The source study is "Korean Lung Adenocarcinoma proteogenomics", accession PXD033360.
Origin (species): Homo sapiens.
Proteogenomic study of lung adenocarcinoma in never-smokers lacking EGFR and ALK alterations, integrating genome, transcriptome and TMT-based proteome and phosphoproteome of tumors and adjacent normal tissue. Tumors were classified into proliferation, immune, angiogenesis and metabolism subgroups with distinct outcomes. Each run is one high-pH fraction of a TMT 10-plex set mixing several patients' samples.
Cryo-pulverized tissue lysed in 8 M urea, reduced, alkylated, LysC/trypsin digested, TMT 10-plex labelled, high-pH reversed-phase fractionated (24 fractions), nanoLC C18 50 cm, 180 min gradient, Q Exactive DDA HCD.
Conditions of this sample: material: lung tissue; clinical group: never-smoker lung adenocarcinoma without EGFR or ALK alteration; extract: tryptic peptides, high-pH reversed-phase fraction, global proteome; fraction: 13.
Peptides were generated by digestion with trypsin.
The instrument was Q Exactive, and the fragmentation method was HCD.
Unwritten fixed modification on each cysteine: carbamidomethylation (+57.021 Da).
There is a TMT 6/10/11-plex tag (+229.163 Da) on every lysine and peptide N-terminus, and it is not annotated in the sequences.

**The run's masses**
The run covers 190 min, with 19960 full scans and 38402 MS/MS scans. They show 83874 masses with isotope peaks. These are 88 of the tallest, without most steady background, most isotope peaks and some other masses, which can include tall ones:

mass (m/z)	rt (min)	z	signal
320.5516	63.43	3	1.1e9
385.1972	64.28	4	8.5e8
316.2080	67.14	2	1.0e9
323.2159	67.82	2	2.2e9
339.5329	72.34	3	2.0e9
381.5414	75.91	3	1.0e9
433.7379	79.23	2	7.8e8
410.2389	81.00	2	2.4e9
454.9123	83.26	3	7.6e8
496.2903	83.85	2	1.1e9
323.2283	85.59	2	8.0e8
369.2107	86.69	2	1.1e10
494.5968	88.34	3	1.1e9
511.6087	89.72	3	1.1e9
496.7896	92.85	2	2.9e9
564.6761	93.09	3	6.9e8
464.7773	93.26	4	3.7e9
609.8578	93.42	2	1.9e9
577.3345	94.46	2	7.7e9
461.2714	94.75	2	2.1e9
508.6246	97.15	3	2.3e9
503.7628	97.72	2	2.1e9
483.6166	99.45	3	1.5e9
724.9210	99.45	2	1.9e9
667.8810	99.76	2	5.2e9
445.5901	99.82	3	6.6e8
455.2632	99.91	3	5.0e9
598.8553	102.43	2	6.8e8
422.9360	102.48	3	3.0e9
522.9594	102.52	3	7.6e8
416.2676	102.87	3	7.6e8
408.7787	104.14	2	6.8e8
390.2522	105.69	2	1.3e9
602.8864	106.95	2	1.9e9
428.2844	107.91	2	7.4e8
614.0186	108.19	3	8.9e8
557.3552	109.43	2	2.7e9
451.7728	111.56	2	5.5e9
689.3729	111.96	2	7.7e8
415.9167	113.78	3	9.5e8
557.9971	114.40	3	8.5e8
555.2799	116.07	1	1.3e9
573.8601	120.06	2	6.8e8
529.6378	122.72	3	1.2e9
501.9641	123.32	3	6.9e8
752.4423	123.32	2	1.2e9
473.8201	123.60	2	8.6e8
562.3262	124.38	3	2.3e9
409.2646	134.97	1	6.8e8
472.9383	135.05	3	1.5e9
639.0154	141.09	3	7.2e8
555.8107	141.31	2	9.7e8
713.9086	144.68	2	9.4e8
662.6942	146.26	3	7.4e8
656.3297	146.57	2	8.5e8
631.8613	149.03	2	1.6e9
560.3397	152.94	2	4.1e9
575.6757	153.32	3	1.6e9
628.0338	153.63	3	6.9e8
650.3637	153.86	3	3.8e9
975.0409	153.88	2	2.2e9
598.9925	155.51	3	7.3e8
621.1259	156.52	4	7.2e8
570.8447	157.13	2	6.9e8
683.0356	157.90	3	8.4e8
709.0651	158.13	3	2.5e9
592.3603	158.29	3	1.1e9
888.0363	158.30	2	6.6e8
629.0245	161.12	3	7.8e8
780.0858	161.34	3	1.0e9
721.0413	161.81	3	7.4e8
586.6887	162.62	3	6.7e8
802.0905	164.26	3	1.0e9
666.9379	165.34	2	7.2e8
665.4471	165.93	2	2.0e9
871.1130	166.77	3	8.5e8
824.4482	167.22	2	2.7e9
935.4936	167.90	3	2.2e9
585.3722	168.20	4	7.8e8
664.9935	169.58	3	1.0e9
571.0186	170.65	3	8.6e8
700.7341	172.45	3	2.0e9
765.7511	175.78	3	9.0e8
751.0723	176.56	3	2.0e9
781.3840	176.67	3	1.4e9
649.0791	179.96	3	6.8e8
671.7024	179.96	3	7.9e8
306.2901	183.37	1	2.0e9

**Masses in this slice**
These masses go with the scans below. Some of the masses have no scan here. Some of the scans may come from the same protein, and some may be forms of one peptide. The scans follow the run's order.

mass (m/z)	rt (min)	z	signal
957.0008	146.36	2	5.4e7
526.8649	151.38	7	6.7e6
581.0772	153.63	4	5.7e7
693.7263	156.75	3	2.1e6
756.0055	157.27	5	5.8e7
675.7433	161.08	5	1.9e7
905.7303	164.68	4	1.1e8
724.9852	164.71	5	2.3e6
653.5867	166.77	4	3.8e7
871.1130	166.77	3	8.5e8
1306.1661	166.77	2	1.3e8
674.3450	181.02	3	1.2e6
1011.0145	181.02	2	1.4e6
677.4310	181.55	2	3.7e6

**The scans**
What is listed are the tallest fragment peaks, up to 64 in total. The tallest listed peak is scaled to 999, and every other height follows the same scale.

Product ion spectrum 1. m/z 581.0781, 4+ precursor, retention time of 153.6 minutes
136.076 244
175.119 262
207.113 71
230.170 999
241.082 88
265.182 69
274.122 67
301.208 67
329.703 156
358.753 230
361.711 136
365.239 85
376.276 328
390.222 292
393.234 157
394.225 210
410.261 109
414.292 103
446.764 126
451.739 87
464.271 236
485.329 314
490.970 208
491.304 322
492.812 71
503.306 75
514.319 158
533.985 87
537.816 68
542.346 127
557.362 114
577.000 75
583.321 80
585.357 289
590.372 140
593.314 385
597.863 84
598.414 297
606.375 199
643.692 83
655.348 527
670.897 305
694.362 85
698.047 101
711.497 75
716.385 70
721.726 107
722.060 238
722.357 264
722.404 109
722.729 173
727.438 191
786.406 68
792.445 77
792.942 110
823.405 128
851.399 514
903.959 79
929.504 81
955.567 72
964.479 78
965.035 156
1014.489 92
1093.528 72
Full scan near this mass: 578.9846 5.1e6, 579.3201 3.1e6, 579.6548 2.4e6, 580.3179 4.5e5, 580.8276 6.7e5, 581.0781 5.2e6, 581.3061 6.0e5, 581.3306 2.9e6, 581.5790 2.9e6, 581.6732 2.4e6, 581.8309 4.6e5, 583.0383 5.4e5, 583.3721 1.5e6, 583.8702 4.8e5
Matched peaks: 230.170 [intact tag], 851.399 [b5], 593.314 [b3], 376.276 [y1], 491.304 [y10(3+)+i], 670.897 [y9-NH3(2+)], 722.357 [b4], 136.076 [imm(Y)], 464.271 [b2], 358.753 [y4(2+)], 490.970 [y10(3+)], 606.375 [y8-NH3(2+)], 727.438 [y10-NH3(2+)], 393.234 [b1], 965.035 [y14(2+)], 823.405 [a5], 542.346 [y7-NH3(2+)], 410.261 [y8(3+)], 533.985 [y11(3+)], 694.362 [a4], 365.239 [a1], 643.692 [y14(3+)], 964.479 [b6], 577.000 [y12(3+)], 1093.528 [b7], 492.812 [y6-NH3(2+)]
Peptide matches:
#1 YAEEELEQVREALRK, probability 0.95
Source protein: Stromal interaction molecule 1 (STIM1, Q13586)
Probable second peptide in the scan: ALALLEDEERVVR (3+, m/z 581.34): 175.119 [y1], 414.292 [b2], 485.329 [b3], 598.414 [b4], 711.497 [b5], 955.567 [b7]

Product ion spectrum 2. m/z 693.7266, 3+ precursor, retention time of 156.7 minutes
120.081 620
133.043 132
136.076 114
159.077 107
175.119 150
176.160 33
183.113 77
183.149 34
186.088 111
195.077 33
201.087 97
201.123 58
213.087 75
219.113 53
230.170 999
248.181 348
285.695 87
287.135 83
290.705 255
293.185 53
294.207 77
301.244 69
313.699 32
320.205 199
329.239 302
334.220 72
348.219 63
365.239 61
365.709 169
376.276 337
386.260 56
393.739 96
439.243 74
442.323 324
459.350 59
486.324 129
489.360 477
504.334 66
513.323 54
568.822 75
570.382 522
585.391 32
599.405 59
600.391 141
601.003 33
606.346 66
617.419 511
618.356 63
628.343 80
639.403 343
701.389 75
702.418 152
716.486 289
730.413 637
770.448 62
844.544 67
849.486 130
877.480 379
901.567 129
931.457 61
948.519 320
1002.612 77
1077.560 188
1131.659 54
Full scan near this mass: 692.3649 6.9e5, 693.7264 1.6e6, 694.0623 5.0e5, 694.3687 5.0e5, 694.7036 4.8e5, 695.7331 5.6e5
Matched peaks: 230.170 [intact tag], 730.413 [b4], 120.081 [imm(F)], 570.382 [b3], 617.419 [y3], 489.360 [y2], 877.480 [b5], 442.323 [b2], 948.519 [b6], 329.239 [b1], 716.486 [y4], 1077.560 [b7], 702.418 [a4], 600.391 [y3-NH3], 133.043 [imm(C(cam))], 849.486 [a5], 486.324 [int(QK)], 901.567 [y6], 186.088 [int(GQ)], 159.077 [int(TG)], 201.087 [int(AE)], 287.135 [int(TGQ)], 1002.612 [y7], 301.244 [a1], 844.544 [y5], 599.405 [y3-H2O], 1131.659 [y8], 219.113 [int(FA)], 585.391 [int(VQK)]
Peptide matches:
#1 VIQCFAETGQVQKI, probability 0.99
Source protein: Clathrin heavy chain 1 (CLTC, Q00610)

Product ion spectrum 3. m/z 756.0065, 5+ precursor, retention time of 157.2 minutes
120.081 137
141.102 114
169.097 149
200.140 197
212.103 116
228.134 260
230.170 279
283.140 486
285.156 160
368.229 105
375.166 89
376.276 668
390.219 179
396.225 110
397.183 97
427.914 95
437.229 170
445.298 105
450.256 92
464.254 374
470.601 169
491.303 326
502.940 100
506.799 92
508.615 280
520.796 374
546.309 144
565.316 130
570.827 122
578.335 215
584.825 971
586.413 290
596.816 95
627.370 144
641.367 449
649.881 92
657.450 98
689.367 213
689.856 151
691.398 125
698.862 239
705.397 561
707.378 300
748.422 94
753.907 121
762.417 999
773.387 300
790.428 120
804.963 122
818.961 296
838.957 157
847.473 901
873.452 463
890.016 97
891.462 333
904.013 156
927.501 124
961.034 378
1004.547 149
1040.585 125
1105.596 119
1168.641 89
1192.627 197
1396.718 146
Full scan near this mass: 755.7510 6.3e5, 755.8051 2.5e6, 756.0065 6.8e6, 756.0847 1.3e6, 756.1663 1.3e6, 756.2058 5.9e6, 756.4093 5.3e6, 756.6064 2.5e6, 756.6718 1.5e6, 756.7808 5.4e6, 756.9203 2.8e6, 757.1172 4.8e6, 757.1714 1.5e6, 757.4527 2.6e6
Matched peaks: 762.417 [b10(2+)], 584.825 [b7(2+)], 847.473 [b12(2+)], 376.276 [y1], 705.397 [b9(2+)], 283.140 [int(NPA)], 641.367 [b8(2+)], 961.034 [b14(2+)], 464.254 [b5(2+)], 520.796 [b6(2+)], 891.462 [y6-CH4SO], 491.303 [y2], 707.378 [y4], 818.961 [b11(2+)], 508.615 [b10(3+)], 230.170 [intact tag], 228.134 [int(NL)], 578.335 [y3], 689.367 [y4-H2O], 1192.627 [y9-CH4SO], 200.140 [int(NL-CO)], 390.219 [b7(3+)], 470.601 [b9(3+)], 285.156 [int(NLG)], 838.957 [b12-NH3(2+)], 904.013 [b13(2+)], 1004.547 [y7-CH4SO], 169.097 [int(PA)], 1396.718 [y11-CH4SO], 546.309 [b11(3+)], 120.081 [imm(F)], 565.316 [b12(3+)], 1040.585 [b6], 927.501 [b5], 753.907 [b10-NH3(2+)], 1105.596 [y8-CH4SO], 212.103 [int(NP)], 141.102 [int(PA-CO)], 396.225 [int(INPA)], 397.183 [int(NPAN)], 427.914 [b8(3+)], 1168.641 [b7]
Peptide matches:
#1 RFQEHLQLQNLGINPANIGFSTLTM[Oxidation]ESDK, probability 0.80
#2 RFQEHLQLQNLGINP[Oxidation]ANIGFSTLTMESDK, probability 0.10
Source protein: Clathrin heavy chain 1 (CLTC, Q00610)

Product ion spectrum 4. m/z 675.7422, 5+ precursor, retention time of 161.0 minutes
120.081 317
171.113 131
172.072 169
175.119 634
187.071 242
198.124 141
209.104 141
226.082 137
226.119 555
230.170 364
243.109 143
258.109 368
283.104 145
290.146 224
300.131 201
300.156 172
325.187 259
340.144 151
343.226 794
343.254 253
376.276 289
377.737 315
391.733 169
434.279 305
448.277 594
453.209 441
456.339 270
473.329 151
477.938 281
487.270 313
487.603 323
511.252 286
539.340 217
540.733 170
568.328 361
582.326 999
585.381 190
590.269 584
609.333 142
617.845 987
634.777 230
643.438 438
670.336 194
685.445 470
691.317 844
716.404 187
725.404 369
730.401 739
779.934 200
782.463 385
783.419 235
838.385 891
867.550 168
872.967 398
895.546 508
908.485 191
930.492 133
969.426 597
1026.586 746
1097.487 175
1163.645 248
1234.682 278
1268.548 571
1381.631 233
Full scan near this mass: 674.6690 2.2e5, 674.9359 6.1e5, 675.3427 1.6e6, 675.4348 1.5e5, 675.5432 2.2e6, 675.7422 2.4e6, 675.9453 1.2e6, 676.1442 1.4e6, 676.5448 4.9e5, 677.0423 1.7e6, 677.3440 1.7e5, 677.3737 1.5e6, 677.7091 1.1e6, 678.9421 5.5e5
Matched peaks: 838.385 [y6], 691.317 [y5], 1026.586 [b7-CH4SO], 175.119 [y1], 969.426 [y7], 590.269 [y4], 1268.548 [y10], 895.546 [b6-CH4SO], 453.209 [y3], 782.463 [b5-CH4SO], 258.109 [int(ADA)], 230.170 [intact tag], 120.081 [imm(F)], 511.252 [int(PQVAD)], 1234.682 [b9-CH4SO], 456.339 [b2], 325.187 [int(PQV)], 343.254 [b1], 1163.645 [b8-CH4SO], 1381.631 [y11], 634.777 [y10(2+)], 290.146 [y2], 300.131 [int(GNQ)], 585.381 [b3], 1097.487 [y8], 300.156 [int(DAI)], 540.733 [y8-NH3(2+)], 340.144 [int(MHA)]
Peptide matches:
#1 LLEM[Oxidation]NLMHAPQVADAILGNQMFTHYDR with an M+1 precursor, probability 0.75
#2 LLEMNLM[Oxidation]HAPQVADAILGNQMFTHYDR with an M+1 precursor, probability 0.20
Source protein: Clathrin heavy chain 1 (CLTC, Q00610)

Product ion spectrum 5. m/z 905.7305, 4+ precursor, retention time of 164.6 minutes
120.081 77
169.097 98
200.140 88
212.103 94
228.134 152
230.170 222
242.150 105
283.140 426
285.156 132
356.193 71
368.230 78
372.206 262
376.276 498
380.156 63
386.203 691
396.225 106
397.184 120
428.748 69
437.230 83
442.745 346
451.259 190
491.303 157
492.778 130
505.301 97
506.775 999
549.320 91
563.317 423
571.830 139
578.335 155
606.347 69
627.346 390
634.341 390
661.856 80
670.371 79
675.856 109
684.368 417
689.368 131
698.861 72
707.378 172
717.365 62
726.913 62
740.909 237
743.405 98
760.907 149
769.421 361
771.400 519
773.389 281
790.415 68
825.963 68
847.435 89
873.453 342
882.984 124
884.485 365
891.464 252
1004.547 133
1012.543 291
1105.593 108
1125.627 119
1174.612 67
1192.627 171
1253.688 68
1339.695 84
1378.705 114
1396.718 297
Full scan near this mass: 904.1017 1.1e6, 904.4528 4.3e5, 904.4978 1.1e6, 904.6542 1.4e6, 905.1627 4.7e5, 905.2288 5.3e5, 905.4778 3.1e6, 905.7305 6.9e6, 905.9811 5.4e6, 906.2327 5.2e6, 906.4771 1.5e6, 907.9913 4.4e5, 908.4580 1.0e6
Matched peaks: 506.775 [b6(2+)], 386.203 [b4(2+)], 771.400 [b4], 376.276 [y1], 283.140 [int(NPA)], 563.317 [b7(2+)], 684.368 [b9(2+)], 627.346 [b8(2+)], 634.341 [b3], 884.485 [b5], 769.421 [b11(2+)], 442.745 [b5(2+)], 1396.718 [y11-CH4SO], 1012.543 [b6], 891.464 [y6-CH4SO], 740.909 [b10(2+)], 230.170 [intact tag], 707.378 [y4], 1192.627 [y9-CH4SO], 491.303 [y2], 578.335 [y3], 228.134 [int(NL)], 760.907 [b11-NH3(2+)], 1004.547 [y7-CH4SO], 285.156 [int(NLG)], 689.368 [y4-H2O], 882.984 [b13(2+)], 397.184 [int(NPAN)], 1125.627 [b7], 675.856 [b9-NH3(2+)], 1105.593 [y8-CH4SO], 396.225 [int(INPA)], 242.150 [int(LQ)], 169.097 [int(PA)], 743.405 [a4], 505.301 [b2], 212.103 [int(NP)], 200.140 [int(NL-CO)], 1339.695 [y10-CH4SO], 120.081 [imm(F)], 356.193 [int(LQN)], 606.347 [a3], 1253.688 [b8], 790.415 [y5-CH4SO], 825.963 [b12(2+)]
Peptide matches:
#1 FQEHLQLQNLGINPANIGFSTLTM[Oxidation]ESDK, probability 0.99
Source protein: Clathrin heavy chain 1 (CLTC, Q00610)

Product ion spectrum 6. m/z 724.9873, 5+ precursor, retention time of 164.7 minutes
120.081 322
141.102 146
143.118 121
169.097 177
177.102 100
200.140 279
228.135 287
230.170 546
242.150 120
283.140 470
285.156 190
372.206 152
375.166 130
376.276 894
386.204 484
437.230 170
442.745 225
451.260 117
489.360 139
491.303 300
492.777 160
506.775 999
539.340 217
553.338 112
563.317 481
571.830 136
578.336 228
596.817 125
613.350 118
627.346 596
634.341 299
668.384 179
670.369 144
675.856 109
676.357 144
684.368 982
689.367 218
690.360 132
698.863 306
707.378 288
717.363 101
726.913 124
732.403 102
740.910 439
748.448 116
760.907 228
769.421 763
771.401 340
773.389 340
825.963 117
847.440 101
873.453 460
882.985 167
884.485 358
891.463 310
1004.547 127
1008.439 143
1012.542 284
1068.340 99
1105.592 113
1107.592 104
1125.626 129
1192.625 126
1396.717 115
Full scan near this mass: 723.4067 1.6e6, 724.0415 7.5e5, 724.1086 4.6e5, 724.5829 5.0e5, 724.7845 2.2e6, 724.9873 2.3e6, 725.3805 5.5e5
Matched peaks: 506.775 [b6(2+)], 684.368 [b9(2+)], 376.276 [y1], 769.421 [b11(2+)], 627.346 [b8(2+)], 230.170 [intact tag], 386.204 [b4(2+)], 563.317 [b7(2+)], 283.140 [int(NPA)], 740.910 [b10(2+)], 884.485 [b5], 771.401 [b4], 120.081 [imm(F)], 891.463 [y6-CH4SO], 491.303 [y2], 634.341 [b3], 707.378 [y4], 228.135 [int(NL)], 1012.542 [b6], 200.140 [int(NL-CO)], 760.907 [b11-NH3(2+)], 578.336 [y3], 442.745 [b5(2+)], 689.367 [y4-H2O], 285.156 [int(NLG)], 169.097 [int(PA)], 882.985 [b13(2+)], 141.102 [int(PA-CO)], 676.357 [b9-NH3(2+)+i], 1125.626 [b7], 1004.547 [y7-CH4SO], 1192.625 [y9-CH4SO], 242.150 [int(LQ)], 825.963 [b12(2+)], 1396.717 [y11-CH4SO], 1105.592 [y8-CH4SO], 675.856 [b9-NH3(2+)], 732.403 [b10-NH3(2+)]
Peptide matches:
#1 FQEHLQLQNLGINPANIGFSTLTM[Oxidation]ESDK with an M+1 precursor, probability 0.80
#2 FQEHLQLQNLGINP[Oxidation]ANIGFSTLTMESDK with an M+1 precursor, probability 0.05
Source protein: Clathrin heavy chain 1 (CLTC, Q00610)

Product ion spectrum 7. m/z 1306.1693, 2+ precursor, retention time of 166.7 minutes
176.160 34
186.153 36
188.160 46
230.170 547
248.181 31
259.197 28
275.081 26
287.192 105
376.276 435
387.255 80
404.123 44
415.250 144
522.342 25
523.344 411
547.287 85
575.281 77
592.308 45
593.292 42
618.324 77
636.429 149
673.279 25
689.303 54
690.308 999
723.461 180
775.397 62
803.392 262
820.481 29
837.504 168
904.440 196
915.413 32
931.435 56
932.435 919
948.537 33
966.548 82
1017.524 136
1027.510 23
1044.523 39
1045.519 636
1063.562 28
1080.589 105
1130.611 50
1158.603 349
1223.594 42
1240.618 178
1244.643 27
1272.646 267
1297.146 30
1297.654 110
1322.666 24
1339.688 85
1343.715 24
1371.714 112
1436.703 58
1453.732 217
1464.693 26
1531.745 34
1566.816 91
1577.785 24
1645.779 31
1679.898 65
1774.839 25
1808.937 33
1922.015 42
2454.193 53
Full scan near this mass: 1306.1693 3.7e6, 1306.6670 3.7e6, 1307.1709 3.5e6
Matched peaks: 690.308 [b4], 932.435 [b6], 1045.519 [b7], 230.170 [intact tag], 376.276 [y1], 523.344 [y2], 1158.603 [b8], 1272.646 [b9], 803.392 [b5], 1453.732 [y10], 904.440 [a6], 723.461 [y4], 1240.618 [y8], 837.504 [y5], 636.429 [y3], 415.250 [b2], 1017.524 [a7], 1371.714 [b10], 1297.654 [parent-NH3(2+)], 1080.589 [y7], 287.192 [b1], 1566.816 [y11], 547.287 [a3], 1339.688 [y9], 966.548 [y6], 387.255 [a2], 575.281 [b3], 1679.898 [y12], 775.397 [y11-NH3(2+)], 1436.703 [y10-NH3], 1130.611 [a8], 404.123 [int(QCD)], 1223.594 [y8-NH3], 1922.015 [y14], 1531.745 [b11], 1808.937 [y13], 948.537 [y6-H2O], 915.413 [b6-NH3], 1645.779 [b12], 820.481 [y5-NH3], 259.197 [a1], 1063.562 [y7-NH3], 1244.643 [a9], 275.081 [int(CN)], 673.279 [b4-NH3], 1774.839 [b13], 1343.715 [a10], 1322.666 [y9-NH3], 1027.510 [b7-H2O]
Peptide matches:
#1 GQCDLELINVCNENSLFK, probability 0.99
Source protein: Clathrin heavy chain 1 (CLTC, Q00610)

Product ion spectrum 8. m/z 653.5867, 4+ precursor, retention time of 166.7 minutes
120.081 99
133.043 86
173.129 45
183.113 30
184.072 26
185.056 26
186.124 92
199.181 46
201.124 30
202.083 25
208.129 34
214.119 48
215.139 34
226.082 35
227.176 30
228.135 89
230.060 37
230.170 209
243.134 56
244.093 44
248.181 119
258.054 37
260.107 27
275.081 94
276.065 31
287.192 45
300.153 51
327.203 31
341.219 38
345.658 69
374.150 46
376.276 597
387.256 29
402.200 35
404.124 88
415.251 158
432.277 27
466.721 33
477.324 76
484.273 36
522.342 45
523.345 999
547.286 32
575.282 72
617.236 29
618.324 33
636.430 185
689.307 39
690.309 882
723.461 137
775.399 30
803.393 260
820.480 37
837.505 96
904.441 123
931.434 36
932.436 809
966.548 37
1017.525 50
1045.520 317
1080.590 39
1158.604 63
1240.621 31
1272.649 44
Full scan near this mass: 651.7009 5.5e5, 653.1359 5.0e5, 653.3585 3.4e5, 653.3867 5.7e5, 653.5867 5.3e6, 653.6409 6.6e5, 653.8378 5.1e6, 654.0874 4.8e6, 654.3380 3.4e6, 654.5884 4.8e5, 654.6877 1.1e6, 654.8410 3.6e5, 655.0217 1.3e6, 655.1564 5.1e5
The same neutral mass as scan 7, in a different charge state and at about the same time. Recurring here: scan 7's y1, y2, y3, y4, y5, y6, y7 and y8.
Matched peaks: 523.345 [y2], 690.309 [b4], 932.436 [b6], 376.276 [y1], 1045.520 [b7], 803.393 [b5], 230.170 [intact tag], 636.430 [y3], 415.251 [b2], 723.461 [y4], 904.441 [a6], 120.081 [imm(F)], 837.505 [y5], 275.081 [int(CN)], 186.124 [int(NV-CO)], 228.135 [int(IN)], 404.124 [int(QCD)], 133.043 [imm(C(cam))], 575.282 [b3], 1158.604 [b8], 243.134 [int(LE)], 1017.525 [a7], 214.119 [int(NV)], 199.181 [int(LI-CO)], 374.150 [int(NVC)], 287.192 [b1], 173.129 [int(SL-CO)], 244.093 [int(NE)], 1272.649 [b9], 1080.590 [y7], 341.219 [int(LIN)], 820.480 [y5-NH3], 966.548 [y6], 226.082 [int(NE-H2O)], 215.139 [int(LE-CO)], 547.286 [a3], 1240.621 [y8], 327.203 [int(INV)], 276.065 [int(CD)], 775.399 [y11-NH3(2+)], 201.124 [int(SL)], 227.176 [int(LI)], 183.113 [int(SL-H2O)], 387.256 [a2], 260.107 [int(VC)], 184.072 [int(NS-H2O)], 202.083 [int(NS)]
Peptide matches:
#1 GQCDLELINVCNENSLFK, probability 0.99
Source protein: Clathrin heavy chain 1 (CLTC, Q00610)

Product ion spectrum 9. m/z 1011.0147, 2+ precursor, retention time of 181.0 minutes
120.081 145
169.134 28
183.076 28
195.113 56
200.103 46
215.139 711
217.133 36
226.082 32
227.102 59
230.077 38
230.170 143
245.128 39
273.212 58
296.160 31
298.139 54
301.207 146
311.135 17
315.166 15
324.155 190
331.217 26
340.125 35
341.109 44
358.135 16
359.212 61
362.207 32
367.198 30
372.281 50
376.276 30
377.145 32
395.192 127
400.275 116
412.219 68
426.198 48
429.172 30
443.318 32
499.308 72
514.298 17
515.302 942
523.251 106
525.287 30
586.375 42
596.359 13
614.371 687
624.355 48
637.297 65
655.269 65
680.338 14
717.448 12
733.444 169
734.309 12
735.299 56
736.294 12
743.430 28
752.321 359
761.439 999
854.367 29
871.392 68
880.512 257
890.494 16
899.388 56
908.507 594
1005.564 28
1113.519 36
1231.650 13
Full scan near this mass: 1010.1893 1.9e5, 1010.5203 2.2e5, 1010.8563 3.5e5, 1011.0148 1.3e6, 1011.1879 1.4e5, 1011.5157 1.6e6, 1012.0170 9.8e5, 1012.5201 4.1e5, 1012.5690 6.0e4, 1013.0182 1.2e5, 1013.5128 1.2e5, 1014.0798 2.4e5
Matched peaks: 761.439 [b5], 515.302 [b3], 215.139 [y2], 614.371 [b4], 908.507 [b6], 880.512 [a6], 324.155 [int(PPE)], 733.444 [a5], 301.207 [b1], 120.081 [imm(F)], 230.170 [intact tag], 395.192 [int(PPEA)], 400.275 [b2], 523.251 [int(PPEAQ)], 655.269 [int(PEAQND)], 637.297 [int(PPEAQN)], 227.102 [int(PE)], 273.212 [a1], 195.113 [int(PP)], 298.139 [int(PEA)], 372.281 [a2], 426.198 [int(PEAQ)], 200.103 [int(AQ)], 586.375 [a4], 245.128 [int(FP)], 230.077 [int(ND)], 1113.519 [y10], 217.133 [int(FP-CO)], 377.145 [int(NDF)], 362.207 [y3], 429.172 [int(AQND)], 743.430 [b5-H2O], 1005.564 [b7], 890.494 [b6-H2O], 358.135 [int(QND)], 1231.650 [b9], 596.359 [b4-H2O]
Peptide matches:
#1 AVDVFFPPEAQNDFPV, probability 0.99
Source protein: Clathrin heavy chain 1 (CLTC, Q00610) (or a close relative)

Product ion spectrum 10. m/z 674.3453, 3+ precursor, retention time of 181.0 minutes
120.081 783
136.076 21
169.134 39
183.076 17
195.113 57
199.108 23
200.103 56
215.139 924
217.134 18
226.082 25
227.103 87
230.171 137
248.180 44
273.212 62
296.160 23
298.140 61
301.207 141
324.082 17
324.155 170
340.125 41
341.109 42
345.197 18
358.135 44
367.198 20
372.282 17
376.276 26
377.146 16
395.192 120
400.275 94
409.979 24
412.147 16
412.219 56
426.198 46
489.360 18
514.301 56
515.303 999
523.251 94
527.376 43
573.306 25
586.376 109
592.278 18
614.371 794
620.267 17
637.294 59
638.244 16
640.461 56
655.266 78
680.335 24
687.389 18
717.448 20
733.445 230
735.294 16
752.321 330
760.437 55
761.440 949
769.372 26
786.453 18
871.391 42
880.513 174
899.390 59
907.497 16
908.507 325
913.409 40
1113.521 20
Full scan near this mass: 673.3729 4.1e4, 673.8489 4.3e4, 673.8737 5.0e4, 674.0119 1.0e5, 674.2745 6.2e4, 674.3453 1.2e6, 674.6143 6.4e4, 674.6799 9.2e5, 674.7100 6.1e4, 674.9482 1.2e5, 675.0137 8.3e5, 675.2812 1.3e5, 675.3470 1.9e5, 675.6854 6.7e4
Same neutral mass as scan 9, at another charge and at about the same time. Recurring here: scan 9's b1, b2, b3, b4, b5, b6, y2 and y10.
Matched peaks: 515.303 [b3], 761.440 [b5], 215.139 [y2], 614.371 [b4], 120.081 [imm(F)], 908.507 [b6], 733.445 [a5], 880.513 [a6], 324.155 [int(PPE)], 301.207 [b1], 230.171 [intact tag], 395.192 [int(PPEA)], 586.376 [a4], 523.251 [int(PPEAQ)], 400.275 [b2], 227.103 [int(PE)], 655.266 [int(PEAQND)], 273.212 [a1], 298.140 [int(PEA)], 637.294 [int(PPEAQN)], 195.113 [int(PP)], 200.103 [int(AQ)], 426.198 [int(PEAQ)], 358.135 [int(QND)], 199.108 [int(PE-CO)], 1113.521 [y10], 372.282 [a2], 377.146 [int(NDF)]
Peptide matches:
#1 AVDVFFPPEAQNDFPV, probability 0.90
Source protein: Clathrin heavy chain 1 (CLTC, Q00610) (or a close relative)

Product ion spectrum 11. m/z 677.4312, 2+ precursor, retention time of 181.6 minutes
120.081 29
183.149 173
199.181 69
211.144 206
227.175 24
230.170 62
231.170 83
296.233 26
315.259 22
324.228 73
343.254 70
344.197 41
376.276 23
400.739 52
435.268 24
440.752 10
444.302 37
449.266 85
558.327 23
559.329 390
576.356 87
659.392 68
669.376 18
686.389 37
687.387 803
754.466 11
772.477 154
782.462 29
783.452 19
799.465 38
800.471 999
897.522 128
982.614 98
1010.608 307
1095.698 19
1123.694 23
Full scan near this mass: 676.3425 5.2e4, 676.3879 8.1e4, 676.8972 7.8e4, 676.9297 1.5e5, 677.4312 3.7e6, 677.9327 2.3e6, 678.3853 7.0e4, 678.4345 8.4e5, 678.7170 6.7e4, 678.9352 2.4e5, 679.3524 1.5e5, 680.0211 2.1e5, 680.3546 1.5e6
Matched peaks: 800.471 [b5], 687.387 [b4], 559.329 [b3], 1010.608 [b7], 211.144 [int(LP)], 183.149 [int(LP-CO)], 772.477 [a5], 897.522 [b6], 982.614 [a7], 231.170 [y2], 324.228 [int(LPL)], 343.254 [b1], 199.181 [int(LI-CO)], 659.392 [a4], 230.170 [intact tag], 444.302 [b2], 782.462 [b5-H2O], 227.175 [int(LI)], 1123.694 [b8], 315.259 [a1], 783.452 [b5-NH3], 1095.698 [a8], 669.376 [b4-H2O]
Peptide matches:
#1 LTDQLPLIIV, probability 0.99
Source protein: Clathrin heavy chain 1 (CLTC, Q00610) (or a close relative)

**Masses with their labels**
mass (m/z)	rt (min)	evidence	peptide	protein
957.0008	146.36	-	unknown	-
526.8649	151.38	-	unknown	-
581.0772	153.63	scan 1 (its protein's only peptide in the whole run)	YAEEELEQVREALRK	STIM1 (rests on one peptide)
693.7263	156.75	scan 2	VIQCFAETGQVQKI	CLTC
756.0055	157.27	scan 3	RFQEHLQLQNLGINPANIGFSTLTM[Oxidation]ESDK (site uncertain)	CLTC
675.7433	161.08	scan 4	LLEM[Oxidation]NLMHAPQVADAILGNQMFTHYDR with an M+1 precursor (site uncertain)	CLTC
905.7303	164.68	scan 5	FQEHLQLQNLGINPANIGFSTLTM[Oxidation]ESDK	CLTC
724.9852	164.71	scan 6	FQEHLQLQNLGINPANIGFSTLTM[Oxidation]ESDK with an M+1 precursor (site uncertain)	CLTC
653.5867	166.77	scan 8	GQCDLELINVCNENSLFK	CLTC
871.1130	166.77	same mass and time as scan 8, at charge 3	GQCDLELINVCNENSLFK	CLTC
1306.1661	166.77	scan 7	GQCDLELINVCNENSLFK	CLTC
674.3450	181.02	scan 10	AVDVFFPPEAQNDFPV	CLTC (or a close relative)
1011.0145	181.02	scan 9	AVDVFFPPEAQNDFPV	CLTC (or a close relative)
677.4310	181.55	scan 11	LTDQLPLIIV	CLTC (or a close relative)

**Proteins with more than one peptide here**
- Scans 2, 3, 4, 5, 6, 7, 8, 9, 10 and 11: 7 peptides of Clathrin heavy chain 1 (CLTC, Q00610). These scans cover residues 8-36, 247-262, 488-501, 584-610, 768-777 and 924-941 of its 1675 residues. 2 of the peptides could also come from a close relative.